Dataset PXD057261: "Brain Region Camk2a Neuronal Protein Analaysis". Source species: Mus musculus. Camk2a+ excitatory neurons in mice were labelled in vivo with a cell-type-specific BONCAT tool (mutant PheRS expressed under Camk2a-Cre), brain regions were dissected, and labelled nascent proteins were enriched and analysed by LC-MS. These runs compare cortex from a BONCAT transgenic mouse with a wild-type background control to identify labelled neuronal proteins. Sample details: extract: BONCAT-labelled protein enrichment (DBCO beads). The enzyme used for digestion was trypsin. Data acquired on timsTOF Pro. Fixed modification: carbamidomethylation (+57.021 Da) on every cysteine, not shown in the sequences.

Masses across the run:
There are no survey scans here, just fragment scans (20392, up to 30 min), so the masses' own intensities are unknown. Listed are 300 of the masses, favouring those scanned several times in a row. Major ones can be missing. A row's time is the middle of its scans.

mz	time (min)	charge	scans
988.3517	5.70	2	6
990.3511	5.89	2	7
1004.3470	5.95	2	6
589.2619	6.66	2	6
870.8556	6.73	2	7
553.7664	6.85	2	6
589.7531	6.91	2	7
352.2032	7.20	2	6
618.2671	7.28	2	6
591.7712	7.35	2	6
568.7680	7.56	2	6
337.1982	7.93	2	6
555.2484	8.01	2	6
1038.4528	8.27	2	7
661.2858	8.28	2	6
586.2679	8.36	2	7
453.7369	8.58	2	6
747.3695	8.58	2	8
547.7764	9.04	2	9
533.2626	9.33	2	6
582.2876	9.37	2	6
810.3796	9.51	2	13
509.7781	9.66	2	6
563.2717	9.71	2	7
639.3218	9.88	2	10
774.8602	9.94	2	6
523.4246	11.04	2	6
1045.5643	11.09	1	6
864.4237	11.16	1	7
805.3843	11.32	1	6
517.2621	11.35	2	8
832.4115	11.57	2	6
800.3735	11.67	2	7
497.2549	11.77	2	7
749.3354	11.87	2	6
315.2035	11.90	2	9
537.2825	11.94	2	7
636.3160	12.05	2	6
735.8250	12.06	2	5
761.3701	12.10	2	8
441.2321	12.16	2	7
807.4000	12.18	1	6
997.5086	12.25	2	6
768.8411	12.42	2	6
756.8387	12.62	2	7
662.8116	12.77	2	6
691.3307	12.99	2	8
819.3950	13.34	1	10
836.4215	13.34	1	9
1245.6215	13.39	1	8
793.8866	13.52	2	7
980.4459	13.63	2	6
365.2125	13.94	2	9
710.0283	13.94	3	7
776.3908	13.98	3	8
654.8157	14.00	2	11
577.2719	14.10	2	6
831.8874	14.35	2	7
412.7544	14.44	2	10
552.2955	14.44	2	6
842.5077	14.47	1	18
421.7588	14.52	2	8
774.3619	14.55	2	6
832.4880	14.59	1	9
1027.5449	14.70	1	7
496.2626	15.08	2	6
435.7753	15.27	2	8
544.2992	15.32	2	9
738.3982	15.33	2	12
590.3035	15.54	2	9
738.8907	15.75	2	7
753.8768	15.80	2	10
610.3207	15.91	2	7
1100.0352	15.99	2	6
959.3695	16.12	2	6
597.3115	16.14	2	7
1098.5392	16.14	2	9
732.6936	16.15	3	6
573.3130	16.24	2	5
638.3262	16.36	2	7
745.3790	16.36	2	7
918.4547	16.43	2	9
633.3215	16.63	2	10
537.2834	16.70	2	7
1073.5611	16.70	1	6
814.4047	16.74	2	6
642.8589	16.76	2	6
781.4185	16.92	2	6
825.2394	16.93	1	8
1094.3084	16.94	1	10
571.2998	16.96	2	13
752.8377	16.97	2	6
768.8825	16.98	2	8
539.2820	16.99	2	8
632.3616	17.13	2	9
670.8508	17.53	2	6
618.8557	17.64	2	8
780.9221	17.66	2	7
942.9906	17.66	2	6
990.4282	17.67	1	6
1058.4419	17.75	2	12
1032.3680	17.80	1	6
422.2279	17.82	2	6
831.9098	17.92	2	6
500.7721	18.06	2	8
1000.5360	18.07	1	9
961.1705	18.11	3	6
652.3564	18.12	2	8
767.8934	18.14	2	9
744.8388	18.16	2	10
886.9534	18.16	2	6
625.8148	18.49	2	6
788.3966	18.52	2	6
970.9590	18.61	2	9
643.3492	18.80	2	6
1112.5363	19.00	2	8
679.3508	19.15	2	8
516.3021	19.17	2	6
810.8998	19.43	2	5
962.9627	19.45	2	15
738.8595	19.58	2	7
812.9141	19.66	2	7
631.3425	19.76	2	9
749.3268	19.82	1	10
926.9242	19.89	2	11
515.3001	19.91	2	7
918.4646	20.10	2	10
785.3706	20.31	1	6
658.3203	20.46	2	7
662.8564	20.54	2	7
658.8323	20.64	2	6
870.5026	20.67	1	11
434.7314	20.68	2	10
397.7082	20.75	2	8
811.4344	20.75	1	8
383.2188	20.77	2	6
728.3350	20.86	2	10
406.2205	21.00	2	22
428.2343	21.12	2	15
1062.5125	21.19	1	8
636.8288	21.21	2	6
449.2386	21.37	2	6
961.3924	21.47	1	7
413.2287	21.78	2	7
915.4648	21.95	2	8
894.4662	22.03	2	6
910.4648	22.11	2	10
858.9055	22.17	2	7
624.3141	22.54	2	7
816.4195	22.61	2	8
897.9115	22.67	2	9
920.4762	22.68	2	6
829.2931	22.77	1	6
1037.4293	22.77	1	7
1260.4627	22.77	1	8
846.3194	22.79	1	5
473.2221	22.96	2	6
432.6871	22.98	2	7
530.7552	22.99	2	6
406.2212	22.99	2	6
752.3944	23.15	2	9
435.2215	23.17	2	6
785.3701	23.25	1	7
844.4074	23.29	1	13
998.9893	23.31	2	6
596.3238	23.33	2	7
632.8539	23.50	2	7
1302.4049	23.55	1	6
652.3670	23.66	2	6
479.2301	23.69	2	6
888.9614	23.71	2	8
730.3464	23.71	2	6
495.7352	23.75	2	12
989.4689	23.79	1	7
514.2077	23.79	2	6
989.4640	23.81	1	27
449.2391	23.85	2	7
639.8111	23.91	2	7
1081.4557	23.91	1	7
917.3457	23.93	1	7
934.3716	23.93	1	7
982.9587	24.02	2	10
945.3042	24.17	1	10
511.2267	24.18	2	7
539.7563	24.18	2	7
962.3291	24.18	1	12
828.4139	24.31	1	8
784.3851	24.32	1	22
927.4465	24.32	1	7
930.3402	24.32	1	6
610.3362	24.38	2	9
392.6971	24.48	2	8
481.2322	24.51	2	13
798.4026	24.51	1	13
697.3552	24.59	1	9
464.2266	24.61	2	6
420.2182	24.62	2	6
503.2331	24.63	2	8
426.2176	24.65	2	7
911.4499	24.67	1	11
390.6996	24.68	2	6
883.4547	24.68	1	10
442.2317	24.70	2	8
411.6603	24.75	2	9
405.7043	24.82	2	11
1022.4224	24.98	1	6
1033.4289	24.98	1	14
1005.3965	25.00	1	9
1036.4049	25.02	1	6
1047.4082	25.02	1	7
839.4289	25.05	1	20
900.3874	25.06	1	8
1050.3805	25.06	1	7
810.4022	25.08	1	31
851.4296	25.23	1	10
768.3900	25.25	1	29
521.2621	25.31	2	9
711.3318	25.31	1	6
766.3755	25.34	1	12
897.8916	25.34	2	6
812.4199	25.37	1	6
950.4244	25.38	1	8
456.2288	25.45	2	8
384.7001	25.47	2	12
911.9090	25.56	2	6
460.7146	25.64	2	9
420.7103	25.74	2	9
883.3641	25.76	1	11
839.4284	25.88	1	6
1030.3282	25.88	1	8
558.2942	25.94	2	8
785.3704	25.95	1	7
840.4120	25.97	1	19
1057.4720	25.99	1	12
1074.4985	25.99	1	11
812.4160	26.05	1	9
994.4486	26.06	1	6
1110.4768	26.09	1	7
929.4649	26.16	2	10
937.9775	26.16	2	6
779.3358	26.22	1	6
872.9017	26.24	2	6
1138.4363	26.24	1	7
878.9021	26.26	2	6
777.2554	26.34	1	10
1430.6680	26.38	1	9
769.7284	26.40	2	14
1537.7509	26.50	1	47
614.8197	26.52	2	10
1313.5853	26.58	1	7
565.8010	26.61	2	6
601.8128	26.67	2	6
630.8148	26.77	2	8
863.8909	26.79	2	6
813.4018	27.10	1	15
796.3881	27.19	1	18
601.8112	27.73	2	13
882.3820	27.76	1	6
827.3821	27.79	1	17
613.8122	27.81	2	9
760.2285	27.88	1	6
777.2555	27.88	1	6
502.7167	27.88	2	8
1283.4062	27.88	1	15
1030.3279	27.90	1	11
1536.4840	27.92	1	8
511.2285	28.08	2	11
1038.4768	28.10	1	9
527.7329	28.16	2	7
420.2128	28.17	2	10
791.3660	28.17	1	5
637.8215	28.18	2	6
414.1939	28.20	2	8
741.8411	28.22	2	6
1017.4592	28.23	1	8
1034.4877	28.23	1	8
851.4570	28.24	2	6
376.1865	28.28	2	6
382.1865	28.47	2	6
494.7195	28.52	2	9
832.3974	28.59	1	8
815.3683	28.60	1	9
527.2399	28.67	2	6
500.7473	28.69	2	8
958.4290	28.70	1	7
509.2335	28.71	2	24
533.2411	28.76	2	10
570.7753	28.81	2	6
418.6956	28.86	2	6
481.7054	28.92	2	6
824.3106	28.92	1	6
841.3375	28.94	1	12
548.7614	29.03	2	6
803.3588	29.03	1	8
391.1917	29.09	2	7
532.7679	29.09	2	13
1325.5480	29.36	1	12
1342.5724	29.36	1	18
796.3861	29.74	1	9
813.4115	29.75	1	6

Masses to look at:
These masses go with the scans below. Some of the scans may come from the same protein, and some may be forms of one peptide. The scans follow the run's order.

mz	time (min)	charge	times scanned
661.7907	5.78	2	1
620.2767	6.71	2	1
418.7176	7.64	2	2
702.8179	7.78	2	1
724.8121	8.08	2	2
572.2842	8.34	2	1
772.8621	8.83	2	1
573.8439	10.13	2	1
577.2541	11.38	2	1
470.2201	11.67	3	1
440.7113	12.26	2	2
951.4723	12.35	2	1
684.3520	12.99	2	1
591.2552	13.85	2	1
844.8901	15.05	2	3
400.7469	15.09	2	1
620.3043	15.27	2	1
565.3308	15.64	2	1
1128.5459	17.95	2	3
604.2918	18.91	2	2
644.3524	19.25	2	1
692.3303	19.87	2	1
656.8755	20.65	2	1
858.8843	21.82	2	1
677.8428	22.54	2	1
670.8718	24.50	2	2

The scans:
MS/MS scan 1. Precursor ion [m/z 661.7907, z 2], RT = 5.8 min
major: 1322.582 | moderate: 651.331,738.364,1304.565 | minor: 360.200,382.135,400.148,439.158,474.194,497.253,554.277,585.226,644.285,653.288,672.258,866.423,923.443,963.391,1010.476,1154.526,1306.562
Assignment: (pyro)-QGSGSGQSPGHGQR
Assignment confidence: 0.99
Close rivals: none
Source protein: Hornerin (HRNR, Q86YZ3, Homo sapiens), a common contaminant
Assigned peaks:
| m/z | ion |
|---|---|
| 360.200 | y3 |
| 497.253 | y4 |
| 554.277 | y5 |
| 651.331 | y6 |
| 738.364 | y7 |
| 866.423 | y8 |
| 923.443 | y9 |
| 1010.476 | y10 |
| 1154.526 | y12 |
| 400.148 | b5 |
| 585.226 | b7 |
| 672.258 | b8 |
| 963.391 | b11 |
| 382.135 | b5-H2O |
| 439.158 | b6-H2O |
| 653.288 | precursor-NH3^2 |
| 1322.582 | precursor |

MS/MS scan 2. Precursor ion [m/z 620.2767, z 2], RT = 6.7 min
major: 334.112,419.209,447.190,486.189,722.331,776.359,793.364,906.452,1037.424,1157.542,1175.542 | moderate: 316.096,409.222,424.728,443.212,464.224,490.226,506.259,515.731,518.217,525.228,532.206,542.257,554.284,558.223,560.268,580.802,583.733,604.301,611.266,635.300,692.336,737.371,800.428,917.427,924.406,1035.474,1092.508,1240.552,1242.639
Assignment: M(ox)GELASESQGSK
Assignment confidence: 0.99
Close rivals: none
Source protein: BAR/IMD domain-containing adapter protein 2 (Baiap2, Q8BKX1)
Assigned peaks:
| m/z | ion |
|---|---|
| 506.259 | y5 |
| 635.300 | y6 |
| 722.331 | y7 |
| 793.364 | y8 |
| 906.452 | y9 |
| 1092.508 | y11 |
| 334.112 | b3 |
| 447.190 | b4 |
| 316.096 | b3-H2O |
| 611.266 | precursor-H2O^2 |

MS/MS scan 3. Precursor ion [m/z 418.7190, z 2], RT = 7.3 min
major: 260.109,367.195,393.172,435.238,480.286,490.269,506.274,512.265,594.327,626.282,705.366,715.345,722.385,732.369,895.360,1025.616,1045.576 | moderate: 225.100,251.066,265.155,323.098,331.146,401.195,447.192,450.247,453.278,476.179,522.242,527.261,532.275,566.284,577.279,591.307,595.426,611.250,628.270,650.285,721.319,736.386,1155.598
Assignment: NQNIGYK
Assignment confidence: 0.98
Close rivals: none
Source protein: Small conductance calcium-activated potassium channel protein 2 (Kcnn2, P58390) (or a close relative)
Assigned peaks:
| m/z | ion |
|---|---|
| 367.195 | y3 |
| 480.286 | y4 |
| 594.327 | y5 |
| 722.385 | y6 |
| 527.261 | b5 |
| 705.366 | y6-NH3 |
| 225.100 | b2-H2O |

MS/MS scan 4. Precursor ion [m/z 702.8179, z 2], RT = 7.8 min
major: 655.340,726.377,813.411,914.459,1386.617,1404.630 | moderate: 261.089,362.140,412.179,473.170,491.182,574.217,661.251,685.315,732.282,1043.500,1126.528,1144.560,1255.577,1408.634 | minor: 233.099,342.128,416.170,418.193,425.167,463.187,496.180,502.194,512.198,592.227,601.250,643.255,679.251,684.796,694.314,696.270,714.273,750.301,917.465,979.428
Assignment: METETSAPGEQPK
Assignment confidence: 0.99
Close rivals: none
Source protein: Electrogenic sodium bicarbonate cotransporter 1 (Slc4a4, O88343)
Assigned peaks:
| m/z | ion |
|---|---|
| 655.340 | y6 |
| 726.377 | y7 |
| 813.411 | y8 |
| 914.459 | y9 |
| 1043.500 | y10 |
| 1144.560 | y11 |
| 261.089 | b2 |
| 362.140 | b3 |
| 491.182 | b4 |
| 592.227 | b5 |
| 679.251 | b6 |
| 750.301 | b7 |
| 1126.528 | y11-H2O |
| 1255.577 | y12-H2O |
| 473.170 | b4-H2O |
| 574.217 | b5-H2O |
| 661.251 | b6-H2O |
| 732.282 | b7-H2O |
| 233.099 | a2 |
| 463.187 | a4 |
| 694.314 | precursor-NH3^2 |
| 1404.630 | precursor |

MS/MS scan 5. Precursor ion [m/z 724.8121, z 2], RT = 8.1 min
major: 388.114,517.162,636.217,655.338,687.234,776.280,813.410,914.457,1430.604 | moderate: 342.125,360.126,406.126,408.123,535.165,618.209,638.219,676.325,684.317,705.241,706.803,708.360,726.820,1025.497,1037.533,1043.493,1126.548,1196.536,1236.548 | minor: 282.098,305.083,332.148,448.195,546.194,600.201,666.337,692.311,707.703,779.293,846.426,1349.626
Assignment: (fo)-M(ox)ETETSAPGEQPK
Assignment confidence: 0.40
Close rivals: none
Source protein: Electrogenic sodium bicarbonate cotransporter 1 (Slc4a4, O88343), if the peptide is right
Assigned peaks:
| m/z | ion |
|---|---|
| 655.338 | y6 |
| 813.410 | y8 |
| 914.457 | y9 |
| 1043.493 | y10 |
| 305.083 | b2 |
| 406.126 | b3 |
| 535.165 | b4 |
| 636.217 | b5 |
| 708.360 | y7-H2O |
| 1025.497 | y10-H2O |
| 1126.548 | y11-H2O |
| 388.114 | b3-H2O |
| 517.162 | b4-H2O |
| 618.209 | b5-H2O |
| 705.241 | b6-H2O |
| 776.280 | b7-H2O |

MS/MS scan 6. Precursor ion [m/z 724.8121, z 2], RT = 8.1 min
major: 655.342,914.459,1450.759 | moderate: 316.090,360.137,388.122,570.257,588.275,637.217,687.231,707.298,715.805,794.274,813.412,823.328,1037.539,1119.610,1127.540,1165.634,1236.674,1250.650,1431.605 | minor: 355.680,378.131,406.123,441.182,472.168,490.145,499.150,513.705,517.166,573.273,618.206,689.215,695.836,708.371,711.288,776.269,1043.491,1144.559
Assignment: (fo)-M(ox)ETETSAPGEQPK
Assignment confidence: 0.35
Close rivals: none
Source protein: Electrogenic sodium bicarbonate cotransporter 1 (Slc4a4, O88343), if the peptide is right
Assigned peaks:
| m/z | ion |
|---|---|
| 655.342 | y6 |
| 813.412 | y8 |
| 914.459 | y9 |
| 1043.491 | y10 |
| 1144.559 | y11 |
| 406.123 | b3 |
| 794.274 | b7 |
| 708.371 | y7-H2O |
| 1127.540 | y11-NH3 |
| 388.122 | b3-H2O |
| 517.166 | b4-H2O |
| 618.206 | b5-H2O |
| 776.269 | b7-H2O |
| 378.131 | a3 |
| 715.805 | precursor-H2O^2 |

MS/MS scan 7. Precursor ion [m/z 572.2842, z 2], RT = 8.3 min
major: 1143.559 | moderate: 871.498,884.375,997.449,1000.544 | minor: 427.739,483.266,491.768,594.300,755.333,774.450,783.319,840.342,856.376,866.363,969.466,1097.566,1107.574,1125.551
Assignment: (fo)-DEPQRETLK
Assignment confidence: 0.85
Close rivals: none
Source protein: CD9 antigen (Cd9, P40240)
Assigned peaks:
| m/z | ion |
|---|---|
| 774.450 | y6 |
| 871.498 | y7 |
| 1000.544 | y8 |
| 783.319 | b6 |
| 884.375 | b7 |
| 997.449 | b8 |
| 427.739 | y7-NH3^2 |
| 491.768 | y8-H2O^2 |
| 866.363 | b7-H2O |
| 755.333 | a6 |
| 856.376 | a7 |
| 969.466 | a8 |
| 1143.559 | precursor |

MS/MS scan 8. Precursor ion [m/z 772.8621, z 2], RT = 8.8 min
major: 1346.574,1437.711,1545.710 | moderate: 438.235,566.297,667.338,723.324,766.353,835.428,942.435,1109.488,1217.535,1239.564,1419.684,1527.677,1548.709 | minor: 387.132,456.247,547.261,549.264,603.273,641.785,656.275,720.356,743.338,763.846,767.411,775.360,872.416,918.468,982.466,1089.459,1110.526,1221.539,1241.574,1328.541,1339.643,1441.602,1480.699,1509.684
Assignment: VVEQM(diox)CVTQYQK
Assignment confidence: 0.90
Close rivals: none
Source protein: Major prion protein (Prnp, P04925)
Assigned peaks:
| m/z | ion |
|---|---|
| 438.235 | y3 |
| 566.297 | y4 |
| 667.338 | y5 |
| 1089.459 | y8 |
| 1217.535 | y9 |
| 1346.574 | y10 |
| 723.324 | y11^2 |
| 456.247 | b4 |
| 549.264 | y4-NH3 |
| 1328.541 | y10-H2O |
| 763.846 | precursor-H2O^2 |

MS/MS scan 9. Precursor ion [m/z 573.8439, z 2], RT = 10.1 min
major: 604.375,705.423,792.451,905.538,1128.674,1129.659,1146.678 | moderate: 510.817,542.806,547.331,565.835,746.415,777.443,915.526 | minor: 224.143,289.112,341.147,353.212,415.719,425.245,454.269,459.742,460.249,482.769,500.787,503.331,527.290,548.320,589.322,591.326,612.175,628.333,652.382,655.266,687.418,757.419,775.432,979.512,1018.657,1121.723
Assignment: QILSTTTVRK
Assignment confidence: 0.99
Close rivals: none
Source protein: Vesicular glutamate transporter 2 (Slc17a6, Q8BLE7)
Assigned peaks:
| m/z | ion |
|---|---|
| 503.331 | y4 |
| 604.375 | y5 |
| 705.423 | y6 |
| 353.212 | y6^2 |
| 792.451 | y7 |
| 905.538 | y8 |
| 500.787 | b9^2 |
| 687.418 | y6-H2O |
| 775.432 | y7-NH3 |
| 224.143 | b2-H2O |
| 425.245 | b4-NH3 |
| 1146.678 | precursor |

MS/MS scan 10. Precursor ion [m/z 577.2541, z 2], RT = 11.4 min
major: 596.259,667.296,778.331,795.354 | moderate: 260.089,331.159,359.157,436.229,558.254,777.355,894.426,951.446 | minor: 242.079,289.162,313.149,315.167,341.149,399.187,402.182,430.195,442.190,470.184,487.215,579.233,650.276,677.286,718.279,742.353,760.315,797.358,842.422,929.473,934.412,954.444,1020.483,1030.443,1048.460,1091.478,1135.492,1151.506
Assignment: DSGVQACFNR
Assignment confidence: 0.99
Close rivals: none
Source protein: Guanine nucleotide-binding protein G(i) subunit alpha-1 (Gnai1, B2RSH2)
Assigned peaks:
| m/z | ion |
|---|---|
| 289.162 | y2 |
| 436.229 | y3 |
| 596.259 | y4 |
| 667.296 | y5 |
| 795.354 | y6 |
| 894.426 | y7 |
| 951.446 | y8 |
| 260.089 | b3 |
| 359.157 | b4 |
| 487.215 | b5 |
| 558.254 | b6 |
| 718.279 | b7 |
| 579.233 | y4-NH3 |
| 650.276 | y5-NH3 |
| 778.331 | y6-NH3 |
| 934.412 | y8-NH3 |
| 1020.483 | y9-H2O |
| 242.079 | b3-H2O |
| 341.149 | b4-H2O |
| 470.184 | b5-NH3 |
| 331.159 | a4 |

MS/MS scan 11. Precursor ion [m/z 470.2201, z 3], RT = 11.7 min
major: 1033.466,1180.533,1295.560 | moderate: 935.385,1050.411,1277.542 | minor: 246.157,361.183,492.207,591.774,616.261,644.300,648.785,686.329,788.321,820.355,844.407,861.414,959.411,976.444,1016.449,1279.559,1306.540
Assignment: IDFGDSARADDAR
Assignment confidence: 0.99
Close rivals: none
Source protein: Guanine nucleotide-binding protein G(i) subunit alpha-1 (Gnai1, B2RSH2)
Assigned peaks:
| m/z | ion |
|---|---|
| 246.157 | y2 |
| 361.183 | y3 |
| 861.414 | y8 |
| 976.444 | y9 |
| 1033.466 | y10 |
| 1180.533 | y11 |
| 1295.560 | y12 |
| 959.411 | y9-NH3 |
| 1277.542 | y12-H2O |

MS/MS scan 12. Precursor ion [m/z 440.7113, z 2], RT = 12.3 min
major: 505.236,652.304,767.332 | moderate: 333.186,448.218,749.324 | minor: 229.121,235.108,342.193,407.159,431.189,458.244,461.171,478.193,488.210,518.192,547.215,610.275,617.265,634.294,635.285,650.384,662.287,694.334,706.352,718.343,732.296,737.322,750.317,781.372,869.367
Against scan 11, this peptide measures about 528.23 Da lighter. Moved by the same mass: that scan's y8 to 333.186 (y3 here), y9 to 448.218 (y4 here), y10 to 505.236 (y5 here), y11 to 652.304 (y6 here), y12 to 767.332 (y7 here).
Assignment: IDFGDSAR
Assignment confidence: 0.99
Close rivals: none
Source protein: Guanine nucleotide-binding protein G(i) subunit alpha-1 (Gnai1, B2RSH2)
Assigned peaks:
| m/z | ion |
|---|---|
| 333.186 | y3 |
| 448.218 | y4 |
| 505.236 | y5 |
| 652.304 | y6 |
| 767.332 | y7 |
| 229.121 | b2 |
| 431.189 | y4-NH3 |
| 488.210 | y5-NH3 |
| 634.294 | y6-H2O |
| 635.285 | y6-NH3 |
| 749.324 | y7-H2O |
| 750.317 | y7-NH3 |
| 617.265 | b6-H2O |
| 407.159 | int FGDS |

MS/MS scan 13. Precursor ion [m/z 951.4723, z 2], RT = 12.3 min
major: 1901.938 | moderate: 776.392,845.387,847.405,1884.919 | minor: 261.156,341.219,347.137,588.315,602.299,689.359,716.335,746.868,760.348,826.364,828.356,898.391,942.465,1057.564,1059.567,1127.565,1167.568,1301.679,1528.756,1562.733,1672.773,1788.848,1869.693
Assignment: IVQTCNEPLASTNNVNK
Assignment confidence: 0.99
Close rivals: none
Source protein: Plexin-A4 (Plxna4, Q80UG2)
Assigned peaks:
| m/z | ion |
|---|---|
| 261.156 | y2 |
| 588.315 | y5 |
| 689.359 | y6 |
| 776.392 | y7 |
| 1057.564 | y10 |
| 1788.848 | y16 |
| 341.219 | b3 |
| 602.299 | b5 |
| 716.335 | b6 |
| 845.387 | b7 |
| 1672.773 | y15-NH3 |
| 828.356 | b7-NH3 |
| 942.465 | precursor-H2O^2 |
| 1901.938 | precursor |

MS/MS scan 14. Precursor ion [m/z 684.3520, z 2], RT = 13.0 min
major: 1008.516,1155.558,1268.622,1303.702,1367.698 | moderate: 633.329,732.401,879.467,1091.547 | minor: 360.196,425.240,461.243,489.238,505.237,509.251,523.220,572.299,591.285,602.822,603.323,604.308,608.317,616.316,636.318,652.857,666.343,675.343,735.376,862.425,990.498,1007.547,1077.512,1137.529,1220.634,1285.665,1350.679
Assignment: VLM(ox)EFVENSRK
Assignment confidence: 0.99
Close rivals: none
Source protein: Choline transporter-like protein 1 (Slc44a1, Q6X893)
Assigned peaks:
| m/z | ion |
|---|---|
| 633.329 | y5 |
| 732.401 | y6 |
| 879.467 | y7 |
| 1008.516 | y8 |
| 1155.558 | y9 |
| 1268.622 | y10 |
| 360.196 | b3 |
| 489.238 | b4 |
| 636.318 | b5 |
| 735.376 | b6 |
| 616.316 | y5-NH3 |
| 862.425 | y7-NH3 |
| 990.498 | y8-H2O |
| 1091.547 | y9-CH4SO |
| 1137.529 | y9-H2O |
| 425.240 | b4-CH4SO |
| 461.243 | a4 |
| 675.343 | precursor-H2O^2 |
| 1367.698 | precursor |
| 523.220 | int M(ox)EFV |

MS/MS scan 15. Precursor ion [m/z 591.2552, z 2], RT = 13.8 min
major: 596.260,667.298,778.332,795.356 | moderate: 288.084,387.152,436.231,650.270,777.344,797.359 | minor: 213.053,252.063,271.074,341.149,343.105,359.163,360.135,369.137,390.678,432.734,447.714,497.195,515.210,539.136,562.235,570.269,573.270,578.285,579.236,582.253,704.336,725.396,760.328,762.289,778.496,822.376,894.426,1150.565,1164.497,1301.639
Relative to scan 10, this peptide measures about 28.00 Da heavier. The peaks in common include that scan's y3, y4, y5, y6 and y7. Shifted by that mass: scan 10's b3 to 288.084, b4 to 387.152, b5 to 515.210.
Assignment: (fo)-DSGVQACFNR
Assignment confidence: 0.85
Close rivals: none
Source protein: Guanine nucleotide-binding protein G(i) subunit alpha-1 (Gnai1, B2RSH2)
Assigned peaks:
| m/z | ion |
|---|---|
| 436.231 | y3 |
| 596.260 | y4 |
| 667.298 | y5 |
| 795.356 | y6 |
| 894.426 | y7 |
| 447.714 | y7^2 |
| 288.084 | b3 |
| 387.152 | b4 |
| 515.210 | b5 |
| 579.236 | y4-NH3 |
| 650.270 | y5-NH3 |
| 778.332 | y6-NH3 |
| 213.053 | b2-H2O |
| 369.137 | b4-H2O |
| 497.195 | b5-H2O |
| 582.253 | precursor-H2O^2 |
| 360.135 | int QAC |

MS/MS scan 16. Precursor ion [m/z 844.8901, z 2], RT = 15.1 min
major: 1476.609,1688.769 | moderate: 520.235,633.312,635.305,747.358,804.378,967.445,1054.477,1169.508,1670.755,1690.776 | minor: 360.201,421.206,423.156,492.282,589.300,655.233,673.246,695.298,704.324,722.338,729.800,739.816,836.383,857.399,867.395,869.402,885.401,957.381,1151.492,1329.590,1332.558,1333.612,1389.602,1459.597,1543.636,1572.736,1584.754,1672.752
Assignment: LVSGYDSYGNICGQR
Assignment confidence: 0.99
Close rivals: none
Source protein: Choline transporter-like protein 1 (Slc44a1, Q6X893)
Assigned peaks:
| m/z | ion |
|---|---|
| 360.201 | y3 |
| 520.235 | y4 |
| 633.312 | y5 |
| 747.358 | y6 |
| 804.378 | y7 |
| 967.445 | y8 |
| 1054.477 | y9 |
| 1169.508 | y10 |
| 1332.558 | y11 |
| 1389.602 | y12 |
| 695.298 | y12^2 |
| 1476.609 | y13 |
| 635.305 | b6 |
| 722.338 | b7 |
| 885.401 | b8 |
| 1329.590 | b12 |
| 1151.492 | y10-H2O |
| 1459.597 | y13-NH3 |
| 729.800 | y13-H2O^2 |
| 704.324 | b7-H2O |
| 867.395 | b8-H2O |
| 836.383 | precursor-NH3^2 |
| 1688.769 | precursor |

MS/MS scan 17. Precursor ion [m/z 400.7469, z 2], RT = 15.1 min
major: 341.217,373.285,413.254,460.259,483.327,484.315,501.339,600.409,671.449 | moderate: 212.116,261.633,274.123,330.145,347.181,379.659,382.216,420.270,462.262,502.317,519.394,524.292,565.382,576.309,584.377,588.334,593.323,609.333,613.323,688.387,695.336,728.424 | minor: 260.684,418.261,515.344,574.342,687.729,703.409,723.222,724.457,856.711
Assignment: EAVQLLK
Assignment confidence: 0.65
Close rivals: none
Source protein: Large ribosomal subunit protein uL4 (Rpl4, Q9D8E6), if the peptide is right
Assigned peaks:
| m/z | ion |
|---|---|
| 373.285 | y3 |
| 501.339 | y4 |
| 600.409 | y5 |
| 671.449 | y6 |
| 483.327 | y4-H2O |
| 484.315 | y4-NH3 |
| 341.217 | int VQL |

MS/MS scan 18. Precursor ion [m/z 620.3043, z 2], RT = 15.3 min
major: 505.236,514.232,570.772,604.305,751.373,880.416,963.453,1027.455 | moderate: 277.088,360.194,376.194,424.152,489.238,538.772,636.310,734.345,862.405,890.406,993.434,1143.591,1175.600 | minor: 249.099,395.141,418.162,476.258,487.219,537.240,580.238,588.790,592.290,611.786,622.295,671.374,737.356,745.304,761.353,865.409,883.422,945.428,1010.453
Against scan 14, this peptide measures about 128.10 Da lighter. Shared peaks include scan 14's b3, b4 and b5. Shifted by that mass: that scan's y5 to 505.236 (y4 here), y6 to 604.305 (y5 here), y7 to 751.373 (y6 here), y8 to 880.416 (y7 here), y9 to 1027.455 (y8 here).
Assignment: VLM(ox)EFVENSR
Assignment confidence: 0.99
Close rivals: none
Source protein: Choline transporter-like protein 1 (Slc44a1, Q6X893)
Assigned peaks:
| m/z | ion |
|---|---|
| 376.194 | y3 |
| 505.236 | y4 |
| 604.305 | y5 |
| 751.373 | y6 |
| 880.416 | y7 |
| 1027.455 | y8 |
| 514.232 | y8^2 |
| 570.772 | y9^2 |
| 360.194 | b3 |
| 489.238 | b4 |
| 636.310 | b5 |
| 734.345 | y6-NH3 |
| 862.405 | y7-H2O |
| 963.453 | y8-CH4SO |
| 538.772 | y9-CH4SO^2 |
| 671.374 | b6-CH4SO |
| 424.152 | int M(ox)EF |
| 537.240 | int LM(ox)EF |

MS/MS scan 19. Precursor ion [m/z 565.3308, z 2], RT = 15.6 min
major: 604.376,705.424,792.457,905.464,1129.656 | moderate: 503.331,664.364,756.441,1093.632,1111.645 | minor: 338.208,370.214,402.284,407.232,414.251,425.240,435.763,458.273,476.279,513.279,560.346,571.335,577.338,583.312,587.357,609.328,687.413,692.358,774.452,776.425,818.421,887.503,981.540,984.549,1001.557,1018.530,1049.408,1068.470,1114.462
Relative to scan 9, this peptide measures about 17.03 Da lighter. Recurring here: scan 9's y4, y5, y6 and y7.
Assignment: (pyro)-QILSTTTVRK
Assignment confidence: 0.99
Close rivals: none
Source protein: Vesicular glutamate transporter 2 (Slc17a6, Q8BLE7)
Assigned peaks:
| m/z | ion |
|---|---|
| 402.284 | y3 |
| 503.331 | y4 |
| 604.376 | y5 |
| 705.424 | y6 |
| 792.457 | y7 |
| 338.208 | b3 |
| 425.240 | b4 |
| 587.357 | y5-NH3 |
| 687.413 | y6-H2O |
| 774.452 | y7-H2O |
| 407.232 | b4-H2O |
| 609.328 | b6-H2O |
| 1129.656 | precursor |
| 458.273 | int TTVR |

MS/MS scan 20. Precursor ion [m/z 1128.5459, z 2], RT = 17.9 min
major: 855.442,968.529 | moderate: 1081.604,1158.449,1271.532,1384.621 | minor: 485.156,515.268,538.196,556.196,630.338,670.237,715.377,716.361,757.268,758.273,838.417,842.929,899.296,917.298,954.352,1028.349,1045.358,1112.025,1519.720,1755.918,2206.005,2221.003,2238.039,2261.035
Assignment: no peptide assigned

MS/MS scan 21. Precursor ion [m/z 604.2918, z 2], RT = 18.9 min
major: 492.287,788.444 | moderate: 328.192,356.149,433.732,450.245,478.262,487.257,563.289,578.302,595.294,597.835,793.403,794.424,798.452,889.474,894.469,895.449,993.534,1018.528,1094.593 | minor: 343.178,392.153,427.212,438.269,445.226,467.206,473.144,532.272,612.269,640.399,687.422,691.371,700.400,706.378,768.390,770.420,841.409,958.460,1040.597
Assignment: (ac)-M(ox)ETPLQFQR
Assignment confidence: 0.99
Close rivals: none
Source protein: Small conductance calcium-activated potassium channel protein 2 (Kcnn2, P58390)
Assigned peaks:
| m/z | ion |
|---|---|
| 450.245 | y3 |
| 578.302 | y4 |
| 788.444 | y6 |
| 1018.528 | y8 |
| 612.269 | b5-H2O |
| 841.409 | b7-CH4SO |

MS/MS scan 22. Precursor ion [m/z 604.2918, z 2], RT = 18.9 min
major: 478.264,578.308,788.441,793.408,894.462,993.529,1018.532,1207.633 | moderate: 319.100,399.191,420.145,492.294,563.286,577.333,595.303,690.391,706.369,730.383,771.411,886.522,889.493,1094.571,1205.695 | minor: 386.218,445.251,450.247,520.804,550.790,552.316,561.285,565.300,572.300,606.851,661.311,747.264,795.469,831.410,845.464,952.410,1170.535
Same precursor as scan 21 and at about the same time. Recurring here: scan 21's y3, y4, y6 and y8.
Assignment: (ac)-M(ox)ETPLQFQR
Assignment confidence: 0.99
Close rivals: none
Source protein: Small conductance calcium-activated potassium channel protein 2 (Kcnn2, P58390)
Assigned peaks:
| m/z | ion |
|---|---|
| 450.247 | y3 |
| 578.308 | y4 |
| 788.441 | y6 |
| 889.493 | y7 |
| 445.251 | y7^2 |
| 1018.532 | y8 |
| 319.100 | b2 |
| 420.145 | b3 |
| 561.285 | y4-NH3 |
| 771.411 | y6-NH3 |
| 386.218 | y6-NH3^2 |
| 572.300 | precursor-CH4SO^2 |

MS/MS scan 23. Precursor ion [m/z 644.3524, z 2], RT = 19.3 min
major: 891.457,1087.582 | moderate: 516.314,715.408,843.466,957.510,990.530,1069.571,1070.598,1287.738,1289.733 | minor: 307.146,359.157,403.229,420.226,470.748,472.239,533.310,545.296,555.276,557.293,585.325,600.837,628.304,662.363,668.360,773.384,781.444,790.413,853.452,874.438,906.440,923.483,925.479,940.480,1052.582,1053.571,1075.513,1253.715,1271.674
Assignment: SIPVTQELICK
Assignment confidence: 0.99
Close rivals: none
Source protein: Inositol 1,4,5-trisphosphate-gated calcium channel ITPR1 (Itpr1, P11881)
Assigned peaks:
| m/z | ion |
|---|---|
| 307.146 | y2 |
| 420.226 | y3 |
| 533.310 | y4 |
| 662.363 | y5 |
| 790.413 | y6 |
| 891.457 | y7 |
| 990.530 | y8 |
| 1087.582 | y9 |
| 600.837 | y10^2 |
| 773.384 | y6-NH3 |
| 874.438 | y7-NH3 |
| 1069.571 | y9-H2O |
| 359.157 | int TQE |
| 472.239 | int TQEL |
| 555.276 | int PVTQE |
| 668.360 | int PVTQEL |
Another precursor seems to contribute: AFLNQAQIEVR [z=2] - y3 403.229, y4 516.314, y6 715.408, y7 843.466, y8 957.510, y9 1070.598

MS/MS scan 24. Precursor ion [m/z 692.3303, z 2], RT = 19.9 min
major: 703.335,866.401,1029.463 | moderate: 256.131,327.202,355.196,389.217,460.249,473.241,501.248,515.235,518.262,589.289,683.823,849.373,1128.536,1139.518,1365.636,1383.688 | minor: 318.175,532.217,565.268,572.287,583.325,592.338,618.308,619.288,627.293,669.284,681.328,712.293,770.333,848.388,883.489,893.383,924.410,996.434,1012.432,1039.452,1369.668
Assignment: (fo)-INVYYNEAAGNK
Assignment confidence: 0.85
Close rivals: none
Source protein: Tubulin beta-2A chain (Tubb2a, Q7TMM9)
Assigned peaks:
| m/z | ion |
|---|---|
| 318.175 | y3 |
| 389.217 | y4 |
| 460.249 | y5 |
| 589.289 | y6 |
| 703.335 | y7 |
| 866.401 | y8 |
| 1029.463 | y9 |
| 515.235 | y9^2 |
| 1128.536 | y10 |
| 256.131 | b2 |
| 355.196 | b3 |
| 518.262 | b4 |
| 681.328 | b5 |
| 924.410 | b7 |
| 848.388 | y8-H2O |
| 849.373 | y8-NH3 |
| 1012.432 | y9-NH3 |
| 327.202 | a3 |
| 683.823 | precursor-NH3^2 |

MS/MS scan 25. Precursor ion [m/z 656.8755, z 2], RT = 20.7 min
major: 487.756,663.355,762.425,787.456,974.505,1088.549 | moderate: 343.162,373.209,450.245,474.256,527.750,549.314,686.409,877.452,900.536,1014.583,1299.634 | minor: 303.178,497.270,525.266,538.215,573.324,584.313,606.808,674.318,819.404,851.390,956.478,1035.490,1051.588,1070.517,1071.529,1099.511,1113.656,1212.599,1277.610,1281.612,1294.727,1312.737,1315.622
Assignment: GAAVNLTLVTPEK
Assignment confidence: 0.99
Close rivals: none
Source protein: Mitochondrial glutamate carrier 1 (Slc25a22, Q9D6M3) (or a close relative)
Assigned peaks:
| m/z | ion |
|---|---|
| 373.209 | y3 |
| 474.256 | y4 |
| 573.324 | y5 |
| 686.409 | y6 |
| 787.456 | y7 |
| 900.536 | y8 |
| 1014.583 | y9 |
| 1113.656 | y10 |

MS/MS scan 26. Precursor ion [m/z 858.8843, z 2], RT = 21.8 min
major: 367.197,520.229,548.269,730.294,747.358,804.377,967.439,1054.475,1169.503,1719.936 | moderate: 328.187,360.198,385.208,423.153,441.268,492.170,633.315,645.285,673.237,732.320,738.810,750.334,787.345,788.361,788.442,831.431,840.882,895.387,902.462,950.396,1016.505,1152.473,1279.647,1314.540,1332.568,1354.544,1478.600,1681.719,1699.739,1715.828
Against scan 16, the neutral mass is about 27.99 Da heavier. Shared peaks include scan 16's y4, y5, y6, y7, y8, y9, y10 and y11. Shifted by that mass: that scan's b7 to 750.334.
Assignment: (fo)-LVSGYDSYGNICGQR
Assignment confidence: 0.90
Close rivals: none
Source protein: Choline transporter-like protein 1 (Slc44a1, Q6X893)
Assigned peaks:
| m/z | ion |
|---|---|
| 360.198 | y3 |
| 520.229 | y4 |
| 633.315 | y5 |
| 747.358 | y6 |
| 804.377 | y7 |
| 967.439 | y8 |
| 1054.475 | y9 |
| 1169.503 | y10 |
| 1332.568 | y11 |
| 738.810 | y13^2 |
| 328.187 | b3 |
| 385.208 | b4 |
| 548.269 | b5 |
| 750.334 | b7 |
| 787.345 | y7-NH3 |
| 1152.473 | y10-NH3 |
| 1314.540 | y11-H2O |
| 730.294 | y13-NH3^2 |
| 367.197 | b4-H2O |
| 645.285 | b6-H2O |
| 732.320 | b7-H2O |
| 895.387 | b8-H2O |
| 423.153 | int SGYD |

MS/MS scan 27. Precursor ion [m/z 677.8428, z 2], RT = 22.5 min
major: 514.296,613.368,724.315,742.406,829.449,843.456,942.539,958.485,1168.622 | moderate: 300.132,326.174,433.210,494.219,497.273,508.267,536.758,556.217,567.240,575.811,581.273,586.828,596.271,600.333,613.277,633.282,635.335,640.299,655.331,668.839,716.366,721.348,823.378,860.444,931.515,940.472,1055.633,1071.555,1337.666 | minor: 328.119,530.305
Assignment: (fo)-GTPLDTEVPLER
Assignment confidence: 0.85
Close rivals: none
Source protein: Pyruvate carboxylase, mitochondrial (Pc, Q05920)
Assigned peaks:
| m/z | ion |
|---|---|
| 514.296 | y4 |
| 613.368 | y5 |
| 742.406 | y6 |
| 843.456 | y7 |
| 958.485 | y8 |
| 1071.555 | y9 |
| 1168.622 | y10 |
| 635.335 | y11^2 |
| 613.277 | b6 |
| 497.273 | y4-NH3 |
| 940.472 | y8-H2O |
| 575.811 | y10-H2O^2 |
| 494.219 | b5-H2O |
| 724.315 | b7-H2O |
| 823.378 | b8-H2O |
| 668.839 | precursor-H2O^2 |
| 655.331 | int PLDTEV |

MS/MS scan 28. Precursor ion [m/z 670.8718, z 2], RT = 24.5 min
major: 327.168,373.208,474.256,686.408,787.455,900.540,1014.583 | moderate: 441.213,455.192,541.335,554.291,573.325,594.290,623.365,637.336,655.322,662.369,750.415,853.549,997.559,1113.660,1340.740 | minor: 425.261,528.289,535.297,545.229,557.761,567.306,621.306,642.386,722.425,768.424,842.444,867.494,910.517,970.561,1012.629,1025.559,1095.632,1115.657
Against scan 25, this peptide measures about 27.99 Da heavier. Shared peaks include that scan's y3, y4, y5, y6, y7, y8, y9 and y10.
Assignment: (fo)-GAAVNLTLVTPEK
Assignment confidence: 0.80
Close rivals: none
Source protein: Mitochondrial glutamate carrier 1 (Slc25a22, Q9D6M3) (or a close relative), if the peptide is right
Assigned peaks:
| m/z | ion |
|---|---|
| 373.208 | y3 |
| 474.256 | y4 |
| 573.325 | y5 |
| 686.408 | y6 |
| 787.455 | y7 |
| 900.540 | y8 |
| 1014.583 | y9 |
| 1113.660 | y10 |
| 327.168 | b4 |
| 441.213 | b5 |
| 554.291 | b6 |
| 768.424 | b8 |
| 867.494 | b9 |
| 997.559 | y9-NH3 |
| 1095.632 | y10-H2O |
| 637.336 | b7-H2O |
| 750.415 | b8-H2O |
| 1340.740 | precursor |

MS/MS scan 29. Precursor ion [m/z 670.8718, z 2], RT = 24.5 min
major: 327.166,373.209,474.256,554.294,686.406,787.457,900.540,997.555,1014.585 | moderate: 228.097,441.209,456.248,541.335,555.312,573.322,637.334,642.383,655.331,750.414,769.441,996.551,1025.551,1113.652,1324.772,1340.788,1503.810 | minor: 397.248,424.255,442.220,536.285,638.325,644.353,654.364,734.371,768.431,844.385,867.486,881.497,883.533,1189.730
Against scan 25, this peptide measures about 27.99 Da heavier. Recurring here: scan 25's y3, y4, y5, y6, y7, y8, y9 and y10.
Assignment: (fo)-GAAVNLTLVTPEK
Assignment confidence: 0.80
Close rivals: none
Source protein: Mitochondrial glutamate carrier 1 (Slc25a22, Q9D6M3) (or a close relative), if the peptide is right
Assigned peaks:
| m/z | ion |
|---|---|
| 373.209 | y3 |
| 474.256 | y4 |
| 573.322 | y5 |
| 686.406 | y6 |
| 787.457 | y7 |
| 900.540 | y8 |
| 1014.585 | y9 |
| 1113.652 | y10 |
| 228.097 | b3 |
| 327.166 | b4 |
| 441.209 | b5 |
| 554.294 | b6 |
| 768.431 | b8 |
| 867.486 | b9 |
| 456.248 | y4-H2O |
| 555.312 | y5-H2O |
| 769.441 | y7-H2O |
| 997.555 | y9-NH3 |
| 536.285 | b6-H2O |
| 637.334 | b7-H2O |
| 750.414 | b8-H2O |

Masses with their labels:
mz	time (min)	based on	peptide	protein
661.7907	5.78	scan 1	(pyro)-QGSGSGQSPGHGQR	HRNR of Homo sapiens, a contaminant
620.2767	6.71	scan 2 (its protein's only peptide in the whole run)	M(ox)GELASESQGSK	Baiap2 (rests on one peptide)
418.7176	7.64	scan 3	NQNIGYK	Kcnn2 (or a close relative)
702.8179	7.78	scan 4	METETSAPGEQPK	Slc4a4
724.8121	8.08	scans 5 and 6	(fo)-M(ox)ETETSAPGEQPK (only a guess)	Slc4a4, if the peptide is right
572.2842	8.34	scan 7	(fo)-DEPQRETLK	Cd9
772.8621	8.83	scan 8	VVEQM(diox)CVTQYQK	Prnp
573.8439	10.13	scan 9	QILSTTTVRK	Slc17a6
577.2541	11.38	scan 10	DSGVQACFNR	Gnai1
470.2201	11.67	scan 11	IDFGDSARADDAR	Gnai1
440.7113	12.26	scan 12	IDFGDSAR	Gnai1
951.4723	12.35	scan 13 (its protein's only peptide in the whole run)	IVQTCNEPLASTNNVNK	Plxna4 (rests on one peptide)
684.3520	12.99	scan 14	VLM(ox)EFVENSRK	Slc44a1
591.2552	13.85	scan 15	(fo)-DSGVQACFNR	Gnai1
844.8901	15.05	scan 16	LVSGYDSYGNICGQR	Slc44a1
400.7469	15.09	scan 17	EAVQLLK (uncertain)	Rpl4, if the peptide is right
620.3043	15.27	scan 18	VLM(ox)EFVENSR	Slc44a1
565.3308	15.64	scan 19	(pyro)-QILSTTTVRK	Slc17a6
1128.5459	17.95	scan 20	unknown	-
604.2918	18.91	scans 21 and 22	(ac)-M(ox)ETPLQFQR	Kcnn2
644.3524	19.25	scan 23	SIPVTQELICK	Itpr1
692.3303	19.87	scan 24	(fo)-INVYYNEAAGNK	Tubb2a
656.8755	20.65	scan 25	GAAVNLTLVTPEK	Slc25a22 (or a close relative)
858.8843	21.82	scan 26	(fo)-LVSGYDSYGNICGQR	Slc44a1
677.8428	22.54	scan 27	(fo)-GTPLDTEVPLER	Pc
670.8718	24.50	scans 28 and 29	(fo)-GAAVNLTLVTPEK (uncertain)	Slc25a22 (or a close relative), if the peptide is right

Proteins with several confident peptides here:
- Scans 3, 21 and 22: 2 peptides of Small conductance calcium-activated potassium channel protein 2 (Kcnn2, P58390). These scans cover residues 57-65 and 374-380 of its 839 residues. 1 of the peptides could also come from a close relative.
- Scans 10, 11, 12 and 15: 3 peptides of Guanine nucleotide-binding protein G(i) subunit alpha-1 (Gnai1, B2RSH2). These scans cover residues 93-105 and 133-142 of its 354 residues.
- Scans 14, 16, 18 and 26: 3 peptides of Choline transporter-like protein 1 (Slc44a1, Q6X893). These scans cover residues 57-71 and 620-630 of its 653 residues.